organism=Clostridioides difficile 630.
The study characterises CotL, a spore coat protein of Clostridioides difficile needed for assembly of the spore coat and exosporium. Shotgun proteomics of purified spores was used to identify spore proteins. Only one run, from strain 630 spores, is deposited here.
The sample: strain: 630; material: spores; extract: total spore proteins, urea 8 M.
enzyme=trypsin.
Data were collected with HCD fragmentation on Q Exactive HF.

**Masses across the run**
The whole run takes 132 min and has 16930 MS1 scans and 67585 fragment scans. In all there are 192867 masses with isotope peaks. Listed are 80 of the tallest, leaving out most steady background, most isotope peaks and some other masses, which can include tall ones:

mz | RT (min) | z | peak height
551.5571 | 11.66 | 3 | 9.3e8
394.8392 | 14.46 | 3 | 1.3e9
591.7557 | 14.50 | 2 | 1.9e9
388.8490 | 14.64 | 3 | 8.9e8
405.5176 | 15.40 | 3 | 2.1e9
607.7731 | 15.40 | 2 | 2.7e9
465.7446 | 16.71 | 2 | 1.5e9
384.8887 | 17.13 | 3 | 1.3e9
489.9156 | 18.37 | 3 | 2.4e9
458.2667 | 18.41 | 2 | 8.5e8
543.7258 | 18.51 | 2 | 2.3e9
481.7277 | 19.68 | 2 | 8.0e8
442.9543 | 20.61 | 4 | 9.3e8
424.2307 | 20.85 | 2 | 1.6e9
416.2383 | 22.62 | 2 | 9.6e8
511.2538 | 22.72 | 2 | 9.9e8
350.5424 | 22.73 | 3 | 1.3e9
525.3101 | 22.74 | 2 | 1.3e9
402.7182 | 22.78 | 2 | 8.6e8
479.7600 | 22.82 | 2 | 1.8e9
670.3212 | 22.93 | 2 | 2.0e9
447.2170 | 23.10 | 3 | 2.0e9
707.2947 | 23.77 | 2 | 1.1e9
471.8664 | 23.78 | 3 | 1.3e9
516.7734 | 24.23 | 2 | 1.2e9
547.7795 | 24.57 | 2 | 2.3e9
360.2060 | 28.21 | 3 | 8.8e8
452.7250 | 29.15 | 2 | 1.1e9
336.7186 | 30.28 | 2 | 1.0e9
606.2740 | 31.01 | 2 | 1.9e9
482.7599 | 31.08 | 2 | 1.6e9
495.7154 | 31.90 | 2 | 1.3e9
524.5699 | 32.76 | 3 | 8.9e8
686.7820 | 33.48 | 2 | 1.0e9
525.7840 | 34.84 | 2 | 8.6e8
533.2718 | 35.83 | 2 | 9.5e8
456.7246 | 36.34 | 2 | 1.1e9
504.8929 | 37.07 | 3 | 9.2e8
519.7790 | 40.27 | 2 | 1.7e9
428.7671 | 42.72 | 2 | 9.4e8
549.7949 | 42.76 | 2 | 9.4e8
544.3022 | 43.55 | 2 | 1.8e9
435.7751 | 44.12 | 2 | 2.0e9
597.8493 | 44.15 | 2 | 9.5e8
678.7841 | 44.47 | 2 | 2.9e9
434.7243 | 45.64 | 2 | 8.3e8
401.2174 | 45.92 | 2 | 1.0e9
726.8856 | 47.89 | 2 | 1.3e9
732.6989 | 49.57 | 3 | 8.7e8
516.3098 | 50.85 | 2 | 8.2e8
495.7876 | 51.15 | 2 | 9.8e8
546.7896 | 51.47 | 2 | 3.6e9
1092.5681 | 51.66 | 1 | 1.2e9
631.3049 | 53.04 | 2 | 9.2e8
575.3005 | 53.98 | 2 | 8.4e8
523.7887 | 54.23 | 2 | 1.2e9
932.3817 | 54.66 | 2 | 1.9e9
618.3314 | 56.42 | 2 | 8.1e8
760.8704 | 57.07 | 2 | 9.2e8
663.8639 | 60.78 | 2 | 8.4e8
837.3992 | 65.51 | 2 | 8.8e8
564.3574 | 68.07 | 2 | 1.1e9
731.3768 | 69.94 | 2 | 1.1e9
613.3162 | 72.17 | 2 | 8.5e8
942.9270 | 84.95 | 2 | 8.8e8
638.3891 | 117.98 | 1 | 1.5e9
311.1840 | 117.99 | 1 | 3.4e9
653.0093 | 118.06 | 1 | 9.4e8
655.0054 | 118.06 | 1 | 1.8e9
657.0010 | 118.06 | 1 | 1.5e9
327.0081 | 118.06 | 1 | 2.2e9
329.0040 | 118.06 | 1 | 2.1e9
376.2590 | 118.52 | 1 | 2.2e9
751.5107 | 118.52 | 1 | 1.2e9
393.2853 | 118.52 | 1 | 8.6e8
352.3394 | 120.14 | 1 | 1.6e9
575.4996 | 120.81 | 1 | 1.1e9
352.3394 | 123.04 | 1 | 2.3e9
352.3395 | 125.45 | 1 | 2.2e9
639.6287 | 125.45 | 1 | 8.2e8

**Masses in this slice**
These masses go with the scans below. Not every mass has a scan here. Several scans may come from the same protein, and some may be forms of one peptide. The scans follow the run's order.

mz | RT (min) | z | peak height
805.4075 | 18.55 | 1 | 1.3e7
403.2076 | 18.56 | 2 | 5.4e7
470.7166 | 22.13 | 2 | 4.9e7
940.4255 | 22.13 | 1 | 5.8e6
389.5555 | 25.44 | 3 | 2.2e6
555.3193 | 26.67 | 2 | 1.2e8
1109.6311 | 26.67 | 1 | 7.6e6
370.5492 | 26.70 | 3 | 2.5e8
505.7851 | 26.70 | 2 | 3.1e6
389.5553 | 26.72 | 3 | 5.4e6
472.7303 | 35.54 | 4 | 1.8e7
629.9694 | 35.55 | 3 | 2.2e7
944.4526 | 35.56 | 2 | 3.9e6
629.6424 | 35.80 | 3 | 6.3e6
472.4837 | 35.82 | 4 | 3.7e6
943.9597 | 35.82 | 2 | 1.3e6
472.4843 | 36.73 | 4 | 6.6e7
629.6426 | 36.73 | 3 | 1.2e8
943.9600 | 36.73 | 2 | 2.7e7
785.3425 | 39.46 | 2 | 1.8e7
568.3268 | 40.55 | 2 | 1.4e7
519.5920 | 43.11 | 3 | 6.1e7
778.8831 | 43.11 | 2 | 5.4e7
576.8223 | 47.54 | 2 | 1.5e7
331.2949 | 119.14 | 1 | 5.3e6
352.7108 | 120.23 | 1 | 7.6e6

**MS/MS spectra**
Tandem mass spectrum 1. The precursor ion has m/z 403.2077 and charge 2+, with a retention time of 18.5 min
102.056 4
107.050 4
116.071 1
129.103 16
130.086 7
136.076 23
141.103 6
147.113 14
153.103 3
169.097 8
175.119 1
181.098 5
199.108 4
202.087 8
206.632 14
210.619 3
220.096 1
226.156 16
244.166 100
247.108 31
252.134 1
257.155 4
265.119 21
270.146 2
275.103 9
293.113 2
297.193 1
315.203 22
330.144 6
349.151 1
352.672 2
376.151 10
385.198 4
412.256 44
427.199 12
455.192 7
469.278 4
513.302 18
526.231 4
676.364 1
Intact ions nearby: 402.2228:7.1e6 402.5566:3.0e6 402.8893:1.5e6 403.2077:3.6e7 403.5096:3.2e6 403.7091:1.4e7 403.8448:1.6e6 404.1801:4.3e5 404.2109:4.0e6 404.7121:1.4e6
Proposed peptide: EYTPAPK (secure)
Peak identities:
102.056  a1
129.103  y1-H2O
130.086  y1-NH3
136.076  imm Y
141.103  int. PA-CO
147.113  y1
169.097  int. PA
181.098  int. TP-H2O
199.108  int. TP
206.632  y4²⁺
226.156  y2-H2O
244.166  y2
252.134  int. TPA-H2O
257.155  y5²⁺
265.119  a2
270.146  int. TPA
275.103  b2-H2O
293.113  b2
297.193  y3-H2O
315.203  y3
376.151  b3-H2O
412.256  y4
513.302  y5
676.364  y6

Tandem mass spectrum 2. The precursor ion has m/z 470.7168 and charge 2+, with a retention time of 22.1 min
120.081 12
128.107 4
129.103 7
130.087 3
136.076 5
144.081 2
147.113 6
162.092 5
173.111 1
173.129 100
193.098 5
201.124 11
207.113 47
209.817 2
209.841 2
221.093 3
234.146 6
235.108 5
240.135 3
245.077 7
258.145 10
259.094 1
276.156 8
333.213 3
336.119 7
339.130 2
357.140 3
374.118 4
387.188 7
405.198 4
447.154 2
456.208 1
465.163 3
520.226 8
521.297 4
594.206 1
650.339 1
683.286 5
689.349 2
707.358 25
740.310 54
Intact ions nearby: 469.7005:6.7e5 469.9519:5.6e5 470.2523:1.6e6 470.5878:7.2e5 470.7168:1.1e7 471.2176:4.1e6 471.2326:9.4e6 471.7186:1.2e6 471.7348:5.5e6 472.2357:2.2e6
Proposed peptide: SLGYDEEK (secure)
Peak identities:
129.103  y1-H2O
130.087  y1-NH3
136.076  imm Y
147.113  y1
173.129  a2
193.098  int. GY-CO
201.124  b2
221.093  int. GY
240.135  b3-H2O
245.077  int. DE
258.145  b3
259.094  int. EE
276.156  y2
336.119  int. GYD
374.118  int. DEE
387.188  y3-H2O
405.198  y3
465.163  int. GYDE
520.226  y4
683.286  y5
740.310  y6
Further peaks fit a co-eluting peptide: SFGESTVSK, 2+, precursor 471.23. Ions: y2 234.146, b2 235.108, y3 333.213, y5 521.297, y6 650.339, y7 707.358

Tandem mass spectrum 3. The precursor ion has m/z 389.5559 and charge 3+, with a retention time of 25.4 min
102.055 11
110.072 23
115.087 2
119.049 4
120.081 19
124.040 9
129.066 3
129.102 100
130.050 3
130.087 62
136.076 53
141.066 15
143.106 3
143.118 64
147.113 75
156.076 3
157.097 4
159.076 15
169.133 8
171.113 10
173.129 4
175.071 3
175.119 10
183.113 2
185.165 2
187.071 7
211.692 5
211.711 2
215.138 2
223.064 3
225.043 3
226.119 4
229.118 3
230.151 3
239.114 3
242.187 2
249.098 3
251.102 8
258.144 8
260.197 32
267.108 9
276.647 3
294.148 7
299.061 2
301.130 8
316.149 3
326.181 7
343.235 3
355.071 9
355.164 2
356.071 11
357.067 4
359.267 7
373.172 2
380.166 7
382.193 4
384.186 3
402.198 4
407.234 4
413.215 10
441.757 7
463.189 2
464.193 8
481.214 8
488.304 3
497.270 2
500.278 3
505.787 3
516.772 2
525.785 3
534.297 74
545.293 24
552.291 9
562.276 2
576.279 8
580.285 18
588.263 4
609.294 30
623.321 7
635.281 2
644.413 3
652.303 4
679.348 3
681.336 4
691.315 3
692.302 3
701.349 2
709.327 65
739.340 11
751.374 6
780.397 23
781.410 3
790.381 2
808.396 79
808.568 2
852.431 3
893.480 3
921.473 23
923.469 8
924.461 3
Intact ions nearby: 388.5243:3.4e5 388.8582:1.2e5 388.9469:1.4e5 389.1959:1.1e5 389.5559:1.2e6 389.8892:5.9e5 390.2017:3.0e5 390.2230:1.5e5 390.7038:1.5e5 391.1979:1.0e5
Proposed peptide: VGQH(cam)TVEVLK (favoured)
Peak identities:
102.055  imm E
110.072  imm H
129.102  a2
130.087  y1-NH3
147.113  y1
157.097  b2
229.118  int. VE
242.187  y2-H2O
260.197  y2
359.267  y3
380.166  int. GQH(cam)
441.757  y7²⁺
481.214  int. GQH(cam)T
488.304  y4
497.270  y8-NH3²⁺
505.787  y8²⁺
525.785  y9-NH3²⁺
534.297  y9²⁺
552.291  a5
562.276  b5-H2O
580.285  b5
679.348  b6
780.397  a7
790.381  b7-H2O
808.396  b7

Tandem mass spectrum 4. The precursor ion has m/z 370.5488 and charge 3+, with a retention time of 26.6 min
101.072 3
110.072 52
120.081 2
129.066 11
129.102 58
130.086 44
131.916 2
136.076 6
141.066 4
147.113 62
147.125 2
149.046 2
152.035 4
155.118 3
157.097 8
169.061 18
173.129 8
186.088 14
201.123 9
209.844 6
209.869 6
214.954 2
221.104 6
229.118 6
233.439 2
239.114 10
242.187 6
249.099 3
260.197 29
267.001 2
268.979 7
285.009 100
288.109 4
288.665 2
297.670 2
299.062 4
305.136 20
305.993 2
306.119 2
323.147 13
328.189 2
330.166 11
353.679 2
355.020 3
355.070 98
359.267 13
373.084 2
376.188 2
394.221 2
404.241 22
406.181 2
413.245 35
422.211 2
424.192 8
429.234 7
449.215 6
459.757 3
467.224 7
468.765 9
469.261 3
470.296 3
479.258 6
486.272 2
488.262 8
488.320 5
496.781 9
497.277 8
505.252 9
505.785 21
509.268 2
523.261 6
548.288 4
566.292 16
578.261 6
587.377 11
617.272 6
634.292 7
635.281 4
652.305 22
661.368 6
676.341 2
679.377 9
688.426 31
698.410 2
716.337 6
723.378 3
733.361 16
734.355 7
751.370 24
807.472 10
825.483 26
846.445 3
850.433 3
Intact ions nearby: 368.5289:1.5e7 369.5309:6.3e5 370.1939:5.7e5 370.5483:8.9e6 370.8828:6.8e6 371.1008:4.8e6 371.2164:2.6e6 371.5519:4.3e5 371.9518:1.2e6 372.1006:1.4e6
Proposed peptide: VGQHTVEVLK (secure)
Peak identities:
101.072  imm Q
110.072  imm H
129.102  a2
130.086  y1-NH3
147.113  y1
157.097  b2
173.129  int. TV-CO
186.088  int. GQ
201.123  int. TV
221.104  int. HT-H2O
229.118  int. VE
239.114  int. HT
242.187  y2-H2O
260.197  y2
323.147  int. GQH
328.189  int. VEV
330.166  int. TVE
359.267  y3
376.188  b7²⁺
394.221  a4
404.241  y7-H2O²⁺
413.245  y7²⁺
422.211  b4
424.192  int. GQHT
429.234  int. TVEV
467.224  int. HTVE
468.765  y8-NH3²⁺
470.296  y4-H2O
496.781  y9-H2O²⁺
497.277  y9-NH3²⁺
505.252  b5-H2O
505.785  y9²⁺
523.261  b5
587.377  y5
688.426  y6
723.378  a7
733.361  b7-H2O
734.355  b7-NH3
751.370  b7
807.472  y7-H2O
825.483  y7
850.433  b8

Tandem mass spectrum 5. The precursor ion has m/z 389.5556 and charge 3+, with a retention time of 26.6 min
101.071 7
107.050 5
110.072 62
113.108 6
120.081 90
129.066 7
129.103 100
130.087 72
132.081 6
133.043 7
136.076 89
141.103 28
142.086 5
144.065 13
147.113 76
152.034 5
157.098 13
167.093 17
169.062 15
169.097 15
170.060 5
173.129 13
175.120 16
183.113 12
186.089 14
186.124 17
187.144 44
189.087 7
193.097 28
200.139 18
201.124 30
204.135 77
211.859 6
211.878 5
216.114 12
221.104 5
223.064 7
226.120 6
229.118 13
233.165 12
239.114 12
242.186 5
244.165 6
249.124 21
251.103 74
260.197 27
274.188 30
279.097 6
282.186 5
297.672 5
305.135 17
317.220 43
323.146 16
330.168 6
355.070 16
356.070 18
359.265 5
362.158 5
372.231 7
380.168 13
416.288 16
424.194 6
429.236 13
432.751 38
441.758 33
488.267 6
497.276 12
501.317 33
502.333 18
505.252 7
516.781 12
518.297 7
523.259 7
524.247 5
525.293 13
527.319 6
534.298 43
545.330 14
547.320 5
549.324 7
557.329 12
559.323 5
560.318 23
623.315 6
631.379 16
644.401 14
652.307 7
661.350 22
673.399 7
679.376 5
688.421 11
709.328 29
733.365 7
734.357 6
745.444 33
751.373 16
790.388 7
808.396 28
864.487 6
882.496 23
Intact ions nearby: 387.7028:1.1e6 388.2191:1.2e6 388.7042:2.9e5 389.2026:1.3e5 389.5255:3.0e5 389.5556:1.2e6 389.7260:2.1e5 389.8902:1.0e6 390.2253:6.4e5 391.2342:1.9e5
Compared with scan 4, this peptide measures about 57.02 Da heavier. The peaks in common include that scan's b2, b5, y1, y2 and y3. Moved by the same mass, divided by the ion's charge: scan 4's b7 to 808.396, y5 to 644.401, y6 to 745.444, y7 to 882.496, y7²⁺ to 441.758.
Proposed peptide: VGQHTVE(cam)VLK (favoured)
Peak identities:
101.071  imm Q
110.072  imm H
129.103  a2
130.087  y1-NH3
147.113  y1
157.098  b2
242.186  y2-H2O
260.197  y2
323.146  int. GQH
359.265  y3
424.194  int. GQHT
432.751  y7-H2O²⁺
441.758  y7²⁺
497.276  y8-NH3²⁺
505.252  b5-H2O
523.259  b5
524.247  int. HTVE(cam)
525.293  y9-H2O²⁺
527.319  y4-H2O
534.298  y9²⁺
545.330  y4
644.401  y5
745.444  y6
790.388  b7-H2O
808.396  b7
864.487  y7-H2O
882.496  y7

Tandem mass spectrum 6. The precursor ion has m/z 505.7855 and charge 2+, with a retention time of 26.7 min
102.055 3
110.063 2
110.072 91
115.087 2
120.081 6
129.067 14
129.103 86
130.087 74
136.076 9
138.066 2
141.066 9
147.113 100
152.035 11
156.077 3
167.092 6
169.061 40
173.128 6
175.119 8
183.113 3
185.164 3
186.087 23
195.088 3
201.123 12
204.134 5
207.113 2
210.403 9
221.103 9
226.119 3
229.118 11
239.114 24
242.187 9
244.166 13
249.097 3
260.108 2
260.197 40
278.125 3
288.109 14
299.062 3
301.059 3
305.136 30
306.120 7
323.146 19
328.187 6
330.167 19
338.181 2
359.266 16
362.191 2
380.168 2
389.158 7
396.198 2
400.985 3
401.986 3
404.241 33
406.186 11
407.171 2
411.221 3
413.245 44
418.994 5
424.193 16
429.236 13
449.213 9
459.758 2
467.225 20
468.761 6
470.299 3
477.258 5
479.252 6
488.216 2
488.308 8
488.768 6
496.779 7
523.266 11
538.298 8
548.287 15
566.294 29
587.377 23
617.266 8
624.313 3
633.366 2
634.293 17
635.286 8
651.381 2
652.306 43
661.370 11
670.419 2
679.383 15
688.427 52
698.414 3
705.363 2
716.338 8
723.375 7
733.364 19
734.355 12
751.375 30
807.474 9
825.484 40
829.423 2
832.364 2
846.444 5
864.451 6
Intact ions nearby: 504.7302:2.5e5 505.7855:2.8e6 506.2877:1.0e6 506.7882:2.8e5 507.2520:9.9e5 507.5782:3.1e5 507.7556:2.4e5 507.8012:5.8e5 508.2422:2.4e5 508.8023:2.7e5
Compared with scan 4, the neutral mass is about 99.07 Da lighter. The two peak together, so the shorter may have broken off the longer in the ion source. Recurring here: scan 4's y1, y2, y3, y5, y6, y7 and y7²⁺. Moved by the same mass: scan 4's b4 to 323.146 (b3 here), b5 to 424.193 (b4 here), b7 to 652.306 (b6 here), b8 to 751.375 (b7 here).
Proposed peptide: GQHTVEVLK (secure)
Peak identities:
102.055  imm E
110.072  imm H
129.103  y1-H2O
130.087  y1-NH3
147.113  y1
169.061  b2-NH3
173.128  int. TV-CO
183.113  int. TV-H2O
186.087  b2
201.123  int. TV
221.103  int. HT-H2O
229.118  int. VE
239.114  int. HT
242.187  y2-H2O
260.197  y2
305.136  b3-H2O
306.120  b3-NH3
323.146  b3
328.187  int. VEV
330.167  int. TVE
338.181  int. HTV
359.266  y3
396.198  a4
404.241  y7-H2O²⁺
406.186  b4-H2O
407.171  b4-NH3
413.245  y7²⁺
424.193  b4
429.236  int. TVEV
467.225  int. HTVE
468.761  y8-NH3²⁺
470.299  y4-H2O
488.308  y4
496.779  p-H2O²⁺
523.266  b5
587.377  y5
624.313  a6
634.293  b6-H2O
652.306  b6
670.419  y6-H2O
688.427  y6
723.375  a7
733.364  b7-H2O
734.355  b7-NH3
751.375  b7
807.474  y7-H2O
825.484  y7
846.444  b8-H2O
864.451  b8

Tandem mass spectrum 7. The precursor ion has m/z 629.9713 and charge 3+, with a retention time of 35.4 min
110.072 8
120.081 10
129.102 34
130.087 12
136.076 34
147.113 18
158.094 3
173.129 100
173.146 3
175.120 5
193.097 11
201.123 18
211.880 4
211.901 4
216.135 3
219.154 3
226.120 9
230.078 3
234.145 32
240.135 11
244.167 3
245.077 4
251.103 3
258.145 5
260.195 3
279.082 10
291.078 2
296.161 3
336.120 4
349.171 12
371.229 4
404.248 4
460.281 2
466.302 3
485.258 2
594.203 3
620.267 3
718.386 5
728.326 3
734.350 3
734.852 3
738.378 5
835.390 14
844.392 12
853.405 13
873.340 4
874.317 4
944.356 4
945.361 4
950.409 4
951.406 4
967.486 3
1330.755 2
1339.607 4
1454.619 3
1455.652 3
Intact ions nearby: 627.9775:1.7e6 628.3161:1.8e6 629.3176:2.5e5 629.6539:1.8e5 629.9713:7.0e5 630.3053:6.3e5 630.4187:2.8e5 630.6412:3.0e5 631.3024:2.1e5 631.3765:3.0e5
Relative to scan 2, this peptide measures about 947.47 Da heavier. The peaks in common include scan 2's b2, b3 and y1.
Proposed peptide: SLGYDEEKIN(deam)NFKDSK (probable)
Peak identities:
120.081  imm F
129.102  y1-H2O
130.087  y1-NH3
136.076  imm Y
147.113  y1
173.129  a2
201.123  b2
216.135  y2-H2O
230.078  int. N(deam)N
234.145  y2
240.135  b3-H2O
245.077  int. DE
258.145  b3
336.120  int. GYD
349.171  y3
371.229  int. EKI
734.350  y12²⁺
734.852  y12²⁺ 13C
738.378  y6
835.390  y7-H2O
844.392  y14²⁺
853.405  y7

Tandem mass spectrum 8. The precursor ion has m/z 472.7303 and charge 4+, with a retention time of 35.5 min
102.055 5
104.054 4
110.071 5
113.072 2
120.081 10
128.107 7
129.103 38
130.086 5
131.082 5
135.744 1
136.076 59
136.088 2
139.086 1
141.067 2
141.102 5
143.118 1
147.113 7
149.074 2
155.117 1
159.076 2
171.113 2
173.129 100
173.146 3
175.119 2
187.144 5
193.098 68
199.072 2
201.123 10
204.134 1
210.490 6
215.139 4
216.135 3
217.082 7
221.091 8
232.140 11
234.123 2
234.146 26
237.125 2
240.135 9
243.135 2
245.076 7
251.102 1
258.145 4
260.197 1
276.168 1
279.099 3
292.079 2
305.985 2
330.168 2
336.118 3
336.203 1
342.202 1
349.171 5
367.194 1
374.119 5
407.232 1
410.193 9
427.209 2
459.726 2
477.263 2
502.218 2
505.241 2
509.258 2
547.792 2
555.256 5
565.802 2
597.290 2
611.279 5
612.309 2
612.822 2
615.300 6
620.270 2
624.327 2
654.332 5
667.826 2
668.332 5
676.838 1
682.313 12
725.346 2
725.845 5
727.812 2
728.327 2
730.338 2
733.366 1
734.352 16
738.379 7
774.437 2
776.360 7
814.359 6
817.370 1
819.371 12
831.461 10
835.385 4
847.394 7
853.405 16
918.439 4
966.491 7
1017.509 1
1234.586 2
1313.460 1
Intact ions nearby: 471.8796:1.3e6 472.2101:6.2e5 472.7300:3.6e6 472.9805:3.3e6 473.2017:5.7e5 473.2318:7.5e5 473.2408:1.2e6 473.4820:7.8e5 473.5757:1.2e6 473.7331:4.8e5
Same neutral mass as scan 7, at another charge and at about the same time. Recurring here: scan 7's b2, b3, y1, y2, y3, y6, y7 and y12²⁺.
Proposed peptide: SLGYDEEKIN(deam)NFKDSK (probable)
Peak identities:
102.055  imm E
120.081  imm F
129.103  y1-H2O
130.086  y1-NH3
136.076  imm Y
143.118  int. LG-CO
147.113  y1
171.113  int. LG
173.129  a2
193.098  int. GY-CO
201.123  b2
216.135  y2-H2O
217.082  int. DE-CO
221.091  int. GY
234.146  y2
240.135  b3-H2O
245.076  int. DE
251.102  int. YD-CO
258.145  b3
276.168  int. FK
279.099  int. YD
336.118  int. GYD
349.171  y3
374.119  int. DEE
427.209  y7²⁺
477.263  y4
502.218  int. DEEK
505.241  int. N(deam)NFK
547.792  y9²⁺
624.327  y5
667.826  y11-H2O²⁺
668.332  y11-NH3²⁺
676.838  y11²⁺
725.346  y12-H2O²⁺
725.845  y12-NH3²⁺
734.352  y12²⁺
738.379  y6
819.371  b14-NH3²⁺
835.385  y7-H2O
853.405  y7
966.491  y8

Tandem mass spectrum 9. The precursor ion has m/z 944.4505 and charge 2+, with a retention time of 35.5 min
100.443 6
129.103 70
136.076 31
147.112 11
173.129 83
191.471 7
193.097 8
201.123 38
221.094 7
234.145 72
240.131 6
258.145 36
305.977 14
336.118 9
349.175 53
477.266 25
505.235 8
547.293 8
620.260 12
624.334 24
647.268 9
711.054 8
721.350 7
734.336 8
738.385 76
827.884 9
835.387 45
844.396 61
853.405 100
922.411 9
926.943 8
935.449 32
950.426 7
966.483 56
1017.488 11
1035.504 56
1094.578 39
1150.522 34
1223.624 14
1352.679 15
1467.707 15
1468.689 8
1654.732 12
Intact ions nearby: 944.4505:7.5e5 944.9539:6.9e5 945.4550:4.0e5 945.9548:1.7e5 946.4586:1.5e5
The same neutral mass as scan 7, in a different charge state and at about the same time. Recurring here: that scan's b2, b3, y1, y2, y3, y6, y7 and y14²⁺.
Proposed peptide: SLGYDEEKIN(deam)NFKDSK (secure)
Peak identities:
129.103  y1-H2O
136.076  imm Y
147.112  y1
173.129  a2
193.097  int. GY-CO
201.123  b2
221.094  int. GY
234.145  y2
240.131  b3-H2O
258.145  b3
336.118  int. GYD
349.175  y3
477.266  y4
624.334  y5
647.268  b6-H2O
721.350  y6-NH3
738.385  y6
827.884  b14²⁺
835.387  y7-H2O
844.396  y14²⁺
853.405  y7
922.411  b8
935.449  p-H2O²⁺
966.483  y8
1017.488  b9-H2O
1035.504  b9
1094.578  y9
1150.522  b10
1223.624  y10
1352.679  y11
1467.707  y12
1654.732  b14

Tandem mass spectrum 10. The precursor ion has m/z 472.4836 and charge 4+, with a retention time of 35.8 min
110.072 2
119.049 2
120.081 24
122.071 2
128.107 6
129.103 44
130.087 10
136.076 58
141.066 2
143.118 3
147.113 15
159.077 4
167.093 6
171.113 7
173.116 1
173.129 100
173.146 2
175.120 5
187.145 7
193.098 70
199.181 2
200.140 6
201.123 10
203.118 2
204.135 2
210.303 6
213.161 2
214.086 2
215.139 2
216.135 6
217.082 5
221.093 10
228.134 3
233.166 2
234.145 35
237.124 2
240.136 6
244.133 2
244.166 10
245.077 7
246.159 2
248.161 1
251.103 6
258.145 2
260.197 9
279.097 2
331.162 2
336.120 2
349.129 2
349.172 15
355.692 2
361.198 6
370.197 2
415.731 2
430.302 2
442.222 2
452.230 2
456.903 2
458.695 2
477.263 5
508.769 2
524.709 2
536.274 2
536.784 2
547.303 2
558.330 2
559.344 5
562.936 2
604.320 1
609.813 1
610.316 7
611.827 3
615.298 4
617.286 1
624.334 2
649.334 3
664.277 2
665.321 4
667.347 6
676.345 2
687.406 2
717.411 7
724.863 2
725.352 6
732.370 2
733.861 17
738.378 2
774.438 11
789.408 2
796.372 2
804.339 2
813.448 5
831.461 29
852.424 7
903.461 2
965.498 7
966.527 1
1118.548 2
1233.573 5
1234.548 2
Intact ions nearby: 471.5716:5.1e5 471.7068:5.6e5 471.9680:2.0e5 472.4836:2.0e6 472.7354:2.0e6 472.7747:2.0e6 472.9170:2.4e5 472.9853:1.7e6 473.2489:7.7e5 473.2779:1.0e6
Compared with scan 9, this peptide measures about 0.98 Da lighter. Recurring here: scan 9's b2, b3, y1, y2, y3, y4, y5 and y6. Moved by the same mass: scan 9's y7 to 852.424, y8 to 965.498.
Proposed peptide: SLGYDEEKINNFKDSK (secure)
Peak identities:
120.081  imm F
129.103  y1-H2O
130.087  y1-NH3
136.076  imm Y
147.113  y1
173.129  a2
193.098  int. GY-CO
200.140  int. IN-CO
201.123  b2
216.135  y2-H2O
217.082  int. DE-CO
221.093  int. GY
228.134  int. IN
234.145  y2
240.136  b3-H2O
245.077  int. DE
251.103  int. YD-CO
258.145  b3
279.097  int. YD
331.162  y3-H2O
336.120  int. GYD
349.172  y3
477.263  y4
547.303  y9²⁺
562.936  y14³⁺
611.827  y10²⁺
624.334  y5
667.347  y11-H2O²⁺
676.345  y11²⁺
724.863  y12-H2O²⁺
725.352  y12-NH3²⁺
733.861  y12²⁺
738.378  y6
852.424  y7
965.498  y8
Further peaks fit a co-eluting peptide: LGSQEGILK, 2+, precursor 472.77. Ions: b2 171.113, y2 260.197, y4 430.302, y5 559.344, y6 687.406, y7 774.438, y8 831.461

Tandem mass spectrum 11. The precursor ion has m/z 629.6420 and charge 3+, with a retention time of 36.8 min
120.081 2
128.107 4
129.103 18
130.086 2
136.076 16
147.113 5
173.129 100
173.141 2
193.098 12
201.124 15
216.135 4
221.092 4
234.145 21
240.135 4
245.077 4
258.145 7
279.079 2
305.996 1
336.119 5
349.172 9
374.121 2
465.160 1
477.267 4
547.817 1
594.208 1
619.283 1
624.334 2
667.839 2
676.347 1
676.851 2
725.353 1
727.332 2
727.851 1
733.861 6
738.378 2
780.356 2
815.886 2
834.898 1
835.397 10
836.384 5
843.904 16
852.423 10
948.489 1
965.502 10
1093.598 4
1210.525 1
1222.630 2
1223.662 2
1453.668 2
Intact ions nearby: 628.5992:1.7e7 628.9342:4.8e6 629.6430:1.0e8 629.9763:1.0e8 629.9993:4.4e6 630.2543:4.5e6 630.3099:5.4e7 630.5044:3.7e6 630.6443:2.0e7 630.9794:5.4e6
The same neutral mass as scan 10, in a different charge state. Shared peaks include that scan's y3, y4, y5, y6, y7, y8, y11²⁺ and y12²⁺.
Proposed peptide: SLGYDEEKINNFKDSK (secure)
Peak identities:
120.081  imm F
129.103  y1-H2O
130.086  y1-NH3
136.076  imm Y
147.113  y1
173.129  a2
193.098  int. GY-CO
201.124  b2
216.135  y2-H2O
221.092  int. GY
234.145  y2
240.135  b3-H2O
245.077  int. DE
258.145  b3
336.119  int. GYD
349.172  y3
374.121  int. DEE
465.160  int. GYDE
477.267  y4
624.334  y5
667.839  y11-NH3²⁺
676.347  y11²⁺
725.353  y12-NH3²⁺
733.861  y12²⁺
738.378  y6
834.898  y14-H2O²⁺
835.397  y7-NH3
843.904  y14²⁺
852.423  y7
965.502  y8
1093.598  y9

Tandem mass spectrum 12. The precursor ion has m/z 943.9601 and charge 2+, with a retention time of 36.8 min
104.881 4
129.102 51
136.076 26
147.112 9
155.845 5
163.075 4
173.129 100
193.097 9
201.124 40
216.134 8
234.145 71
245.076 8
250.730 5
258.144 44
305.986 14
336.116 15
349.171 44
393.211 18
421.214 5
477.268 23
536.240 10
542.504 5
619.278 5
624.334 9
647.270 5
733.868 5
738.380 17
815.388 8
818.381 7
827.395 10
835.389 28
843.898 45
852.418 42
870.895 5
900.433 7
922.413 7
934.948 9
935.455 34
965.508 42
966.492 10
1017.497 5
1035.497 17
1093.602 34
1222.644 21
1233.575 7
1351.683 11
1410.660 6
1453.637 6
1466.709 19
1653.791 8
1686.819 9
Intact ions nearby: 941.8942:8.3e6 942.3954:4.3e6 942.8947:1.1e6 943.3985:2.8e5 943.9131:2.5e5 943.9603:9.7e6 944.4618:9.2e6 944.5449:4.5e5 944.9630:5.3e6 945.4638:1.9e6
Same neutral mass as scan 10, in a different charge state. Shared peaks include scan 10's y2, y3, y4, y5, y6, y7, y8 and y12²⁺.
Proposed peptide: SLGYDEEKINNFKDSK (secure)
Peak identities:
129.102  y1-H2O
136.076  imm Y
147.112  y1
173.129  a2
201.124  b2
216.134  y2-H2O
234.145  y2
245.076  int. DE
258.144  b3
336.116  int. GYD
349.171  y3
393.211  a4
421.214  b4
477.268  y4
536.240  b5
624.334  y5
647.270  b6-H2O
733.868  y12²⁺
738.380  y6
815.388  y13²⁺
818.381  b14-H2O²⁺
827.395  b14²⁺
835.389  y7-NH3
843.898  y14²⁺
852.418  y7
870.895  b15²⁺
900.433  y15²⁺
922.413  b8
934.948  p-H2O²⁺
935.455  p-NH3²⁺
965.508  y8
1017.497  b9-H2O
1035.497  b9
1093.602  y9
1222.644  y10
1351.683  y11
1410.660  b12
1466.709  y12
1653.791  b14
1686.819  y14

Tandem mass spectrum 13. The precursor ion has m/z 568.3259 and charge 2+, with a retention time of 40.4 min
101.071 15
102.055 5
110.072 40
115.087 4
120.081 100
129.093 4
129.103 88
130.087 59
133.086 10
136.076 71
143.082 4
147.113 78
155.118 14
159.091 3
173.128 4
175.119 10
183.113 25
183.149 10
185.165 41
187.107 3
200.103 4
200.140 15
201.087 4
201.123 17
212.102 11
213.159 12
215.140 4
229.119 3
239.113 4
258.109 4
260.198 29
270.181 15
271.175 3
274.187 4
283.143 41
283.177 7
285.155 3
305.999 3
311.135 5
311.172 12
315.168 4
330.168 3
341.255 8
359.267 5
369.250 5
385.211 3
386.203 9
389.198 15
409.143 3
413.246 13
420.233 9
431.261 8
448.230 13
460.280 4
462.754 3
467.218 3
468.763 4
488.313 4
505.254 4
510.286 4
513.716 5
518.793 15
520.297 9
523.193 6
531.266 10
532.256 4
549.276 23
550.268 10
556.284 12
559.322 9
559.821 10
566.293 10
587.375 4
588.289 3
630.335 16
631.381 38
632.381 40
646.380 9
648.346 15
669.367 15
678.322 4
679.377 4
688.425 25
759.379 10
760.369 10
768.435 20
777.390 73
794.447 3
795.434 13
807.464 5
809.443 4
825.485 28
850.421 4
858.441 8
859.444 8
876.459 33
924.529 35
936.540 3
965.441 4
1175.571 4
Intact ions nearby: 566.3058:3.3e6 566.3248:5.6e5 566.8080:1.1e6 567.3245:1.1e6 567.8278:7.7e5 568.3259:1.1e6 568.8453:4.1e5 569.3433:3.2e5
Against scan 4, this peptide measures about 26.01 Da heavier. The peaks in common include that scan's y1, y2, y3, y5, y6, y7 and y7²⁺. Shifted by that mass, divided by the ion's charge: scan 4's b2 to 183.113, b4 to 448.230, b5 to 549.276, b7 to 777.390, b7²⁺ to 389.198.
Proposed peptide: (+26)-VGQHTVEVLK (favoured)
Peak identities:
101.071  imm Q
102.055  imm E
110.072  imm H
129.103  y1-H2O
130.087  y1-NH3
147.113  y1
155.118  a2
173.128  int. TV-CO
183.113  b2
185.165  int. VL-CO
201.123  int. TV
213.159  int. VL
229.119  int. VE
239.113  int. HT
260.198  y2
283.177  a3
311.172  b3
330.168  int. TVE
341.255  y3-H2O
359.267  y3
389.198  b7²⁺
413.246  y7²⁺
420.233  a4
448.230  b4
468.763  y8-NH3²⁺
488.313  y4
531.266  b5-H2O
532.256  b5-NH3
549.276  b5
559.322  p-H2O²⁺
559.821  p-H2O²⁺ 13C
587.375  y5
630.335  b6-H2O
648.346  b6
688.425  y6
759.379  b7-H2O
760.369  b7-NH3
777.390  b7
825.485  y7
858.441  b8-H2O
859.444  b8-H2O 13C
876.459  b8

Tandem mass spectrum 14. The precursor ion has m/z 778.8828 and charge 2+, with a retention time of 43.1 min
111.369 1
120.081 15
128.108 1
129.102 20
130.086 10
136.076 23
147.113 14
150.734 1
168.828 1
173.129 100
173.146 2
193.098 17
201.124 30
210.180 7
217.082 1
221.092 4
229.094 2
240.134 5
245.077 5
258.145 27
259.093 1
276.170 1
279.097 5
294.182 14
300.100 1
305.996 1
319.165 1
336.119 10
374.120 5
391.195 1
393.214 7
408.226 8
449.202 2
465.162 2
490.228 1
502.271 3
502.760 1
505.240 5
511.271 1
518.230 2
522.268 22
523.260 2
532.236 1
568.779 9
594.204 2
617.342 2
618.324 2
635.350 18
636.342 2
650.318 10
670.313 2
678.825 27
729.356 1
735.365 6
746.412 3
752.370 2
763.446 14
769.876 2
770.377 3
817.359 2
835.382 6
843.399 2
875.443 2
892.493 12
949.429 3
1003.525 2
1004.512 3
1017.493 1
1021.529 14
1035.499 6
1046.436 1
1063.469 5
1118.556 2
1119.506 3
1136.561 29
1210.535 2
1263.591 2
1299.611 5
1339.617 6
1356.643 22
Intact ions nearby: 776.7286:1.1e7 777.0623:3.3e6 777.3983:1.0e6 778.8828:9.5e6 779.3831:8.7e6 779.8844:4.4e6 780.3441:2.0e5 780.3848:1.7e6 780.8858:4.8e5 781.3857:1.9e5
Compared with scan 11, this peptide measures about 330.15 Da lighter. The peaks in common include that scan's b2, b3 and y1. Shifted by that mass: scan 11's y5 to 294.182 (y2 here), y6 to 408.226 (y3 here), y7 to 522.268 (y4 here), y8 to 635.350 (y5 here), y9 to 763.446 (y6 here).
Proposed peptide: SLGYDEEKINNFK (secure)
Peak identities:
120.081  imm F
129.102  y1-H2O
130.086  y1-NH3
136.076  imm Y
147.113  y1
173.129  a2
193.098  int. GY-CO
201.124  b2
217.082  int. DE-CO
221.092  int. GY
229.094  int. NN
240.134  b3-H2O
245.077  int. DE
258.145  b3
259.093  int. EE
276.170  y2-H2O
279.097  int. YD
294.182  y2
336.119  int. GYD
374.120  int. DEE
391.195  y3-NH3
408.226  y3
449.202  int. LGYD
465.162  int. GYDE
502.271  y8-H2O²⁺
502.760  y8-NH3²⁺
505.240  y4-NH3
511.271  y8²⁺
518.230  b5-H2O
522.268  y4
568.779  y9²⁺
618.324  y5-NH3
635.350  y5
650.318  y10²⁺
670.313  y11-NH3²⁺
678.825  y11²⁺
735.365  y12²⁺
746.412  y6-NH3
763.446  y6
769.876  p-H2O²⁺
770.377  p-NH3²⁺
892.493  y7
1003.525  y8-H2O
1004.512  y8-NH3
1017.493  b9-H2O
1021.529  y8
1035.499  b9
1118.556  y9-H2O
1136.561  y9
1263.591  b11
1299.611  y10
1339.617  y11-NH3
1356.643  y11

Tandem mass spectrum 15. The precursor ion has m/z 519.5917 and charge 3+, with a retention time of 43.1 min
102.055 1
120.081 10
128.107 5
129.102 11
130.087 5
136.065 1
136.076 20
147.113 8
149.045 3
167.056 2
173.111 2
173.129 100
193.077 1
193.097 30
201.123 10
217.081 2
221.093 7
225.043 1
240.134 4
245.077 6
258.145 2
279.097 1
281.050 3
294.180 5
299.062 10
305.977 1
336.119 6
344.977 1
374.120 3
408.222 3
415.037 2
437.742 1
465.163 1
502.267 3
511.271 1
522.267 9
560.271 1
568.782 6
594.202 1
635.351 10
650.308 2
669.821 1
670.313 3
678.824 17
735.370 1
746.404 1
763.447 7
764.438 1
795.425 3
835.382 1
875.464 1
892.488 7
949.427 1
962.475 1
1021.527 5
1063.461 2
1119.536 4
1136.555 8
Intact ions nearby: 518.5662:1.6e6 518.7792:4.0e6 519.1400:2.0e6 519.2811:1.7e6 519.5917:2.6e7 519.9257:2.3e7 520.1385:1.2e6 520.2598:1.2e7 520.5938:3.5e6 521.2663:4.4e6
The same neutral mass as scan 14, at another charge and at about the same time. Shared peaks include that scan's y7, y8, y8²⁺, y9, y9²⁺, y10²⁺, y11²⁺ and y12²⁺.
Proposed peptide: SLGYDEEKINNFK (secure)
Peak identities:
102.055  imm E
120.081  imm F
129.102  y1-H2O
130.087  y1-NH3
136.076  imm Y
147.113  y1
173.129  a2
193.097  int. GY-CO
201.123  b2
217.081  int. DE-CO
221.093  int. GY
240.134  b3-H2O
245.077  int. DE
258.145  b3
279.097  int. YD
294.180  y2
336.119  int. GYD
374.120  int. DEE
408.222  y3
437.742  y7-H2O²⁺
465.163  int. GYDE
502.267  y8-H2O²⁺
511.271  y8²⁺
522.267  y4
560.271  y9-NH3²⁺
568.782  y9²⁺
635.351  y5
650.308  y10²⁺
669.821  y11-H2O²⁺
670.313  y11-NH3²⁺
678.824  y11²⁺
735.370  y12²⁺
763.447  y6
875.464  y7-NH3
892.488  y7
1021.527  y8
1119.536  y9-NH3
1136.555  y9

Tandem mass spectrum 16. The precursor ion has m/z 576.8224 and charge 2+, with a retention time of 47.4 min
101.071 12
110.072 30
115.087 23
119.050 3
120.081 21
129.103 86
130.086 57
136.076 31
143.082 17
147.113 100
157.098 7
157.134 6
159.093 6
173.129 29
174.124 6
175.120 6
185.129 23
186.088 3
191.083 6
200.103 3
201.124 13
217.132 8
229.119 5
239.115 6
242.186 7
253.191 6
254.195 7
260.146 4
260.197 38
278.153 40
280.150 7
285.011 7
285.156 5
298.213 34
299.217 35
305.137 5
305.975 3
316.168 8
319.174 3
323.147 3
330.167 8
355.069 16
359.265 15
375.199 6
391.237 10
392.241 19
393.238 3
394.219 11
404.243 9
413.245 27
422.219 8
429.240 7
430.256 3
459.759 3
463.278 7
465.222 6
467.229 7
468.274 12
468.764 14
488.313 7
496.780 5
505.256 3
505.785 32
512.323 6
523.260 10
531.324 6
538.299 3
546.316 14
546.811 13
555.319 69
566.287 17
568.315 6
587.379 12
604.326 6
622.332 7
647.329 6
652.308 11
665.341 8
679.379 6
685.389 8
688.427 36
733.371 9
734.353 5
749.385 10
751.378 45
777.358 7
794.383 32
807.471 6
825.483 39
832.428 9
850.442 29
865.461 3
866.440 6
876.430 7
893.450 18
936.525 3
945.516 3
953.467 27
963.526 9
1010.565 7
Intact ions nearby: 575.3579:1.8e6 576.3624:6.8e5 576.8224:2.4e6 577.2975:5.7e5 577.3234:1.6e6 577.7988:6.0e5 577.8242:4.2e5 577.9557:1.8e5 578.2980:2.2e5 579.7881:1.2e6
Against scan 4, the neutral mass is about 43.01 Da heavier. The peaks in common include that scan's y1, y2, y3, y5, y6, y7, y7²⁺ and y9²⁺. Moved by the same mass: that scan's b2 to 200.103, b4 to 465.222, b7 to 794.383, b8 to 893.450.
Proposed peptide: (carb)-VGQHTVEVLK (probable)
Peak identities:
101.071  imm Q
110.072  imm H
115.087  a1
129.103  y1-H2O
130.086  y1-NH3
143.082  b1
147.113  y1
200.103  b2
242.186  y2-H2O
260.197  y2
323.147  int. GQH
330.167  int. TVE
359.265  y3
404.243  y7-H2O²⁺
413.245  y7²⁺
465.222  b4
467.229  int. HTVE
468.274  y8-H2O²⁺
468.764  y8-NH3²⁺
488.313  y4
496.780  y9-H2O²⁺
505.785  y9²⁺
568.315  p-NH3²⁺
587.379  y5
647.329  b6-H2O
665.341  b6
688.427  y6
777.358  b7-NH3
794.383  b7
807.471  y7-H2O
825.483  y7
876.430  b8-NH3
893.450  b8
936.525  y8-NH3
1010.565  y9

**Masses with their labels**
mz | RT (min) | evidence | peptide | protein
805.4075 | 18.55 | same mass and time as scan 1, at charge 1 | EYTPAPK | hadA
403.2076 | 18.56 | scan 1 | EYTPAPK | hadA
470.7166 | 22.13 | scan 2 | SLGYDEEK | hadA
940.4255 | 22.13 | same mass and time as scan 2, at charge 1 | SLGYDEEK | hadA
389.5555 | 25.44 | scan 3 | VGQH(cam)TVEVLK (uncertain) | hadA, if the peptide is right
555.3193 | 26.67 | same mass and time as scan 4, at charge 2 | VGQHTVEVLK | hadA
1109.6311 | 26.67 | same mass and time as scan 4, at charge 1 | VGQHTVEVLK | hadA
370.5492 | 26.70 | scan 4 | VGQHTVEVLK | hadA
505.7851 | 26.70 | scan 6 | GQHTVEVLK | hadA
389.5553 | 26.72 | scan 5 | VGQHTVE(cam)VLK (uncertain) | hadA, if the peptide is right
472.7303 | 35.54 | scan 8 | SLGYDEEKIN(deam)NFKDSK | hadA
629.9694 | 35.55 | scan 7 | SLGYDEEKIN(deam)NFKDSK | hadA
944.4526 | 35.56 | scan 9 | SLGYDEEKIN(deam)NFKDSK | hadA
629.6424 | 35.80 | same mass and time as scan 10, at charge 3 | SLGYDEEKINNFKDSK | hadA
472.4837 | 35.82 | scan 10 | SLGYDEEKINNFKDSK | hadA
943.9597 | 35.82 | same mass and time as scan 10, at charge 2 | SLGYDEEKINNFKDSK | hadA
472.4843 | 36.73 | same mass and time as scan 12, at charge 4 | SLGYDEEKINNFKDSK | hadA
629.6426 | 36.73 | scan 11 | SLGYDEEKINNFKDSK | hadA
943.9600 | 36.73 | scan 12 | SLGYDEEKINNFKDSK | hadA
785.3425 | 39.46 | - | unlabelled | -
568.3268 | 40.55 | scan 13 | (+26)-VGQHTVEVLK (uncertain) | hadA, if the peptide is right
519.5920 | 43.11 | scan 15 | SLGYDEEKINNFK | hadA
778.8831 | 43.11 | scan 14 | SLGYDEEKINNFK | hadA
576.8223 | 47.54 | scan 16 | (carb)-VGQHTVEVLK | hadA
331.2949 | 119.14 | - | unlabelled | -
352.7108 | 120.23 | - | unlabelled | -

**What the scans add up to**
- Scans 1, 2, 4, 6, 7, 8, 9, 10, 11, 12, 14, 15 and 16: 6 peptides of (R)-2-hydroxy-4-methylpentanoate CoA-transferase (hadA, Q5U921). These scans cover residues 363-395 of its 399 residues. Scans 3, 5 and 13 may belong here too.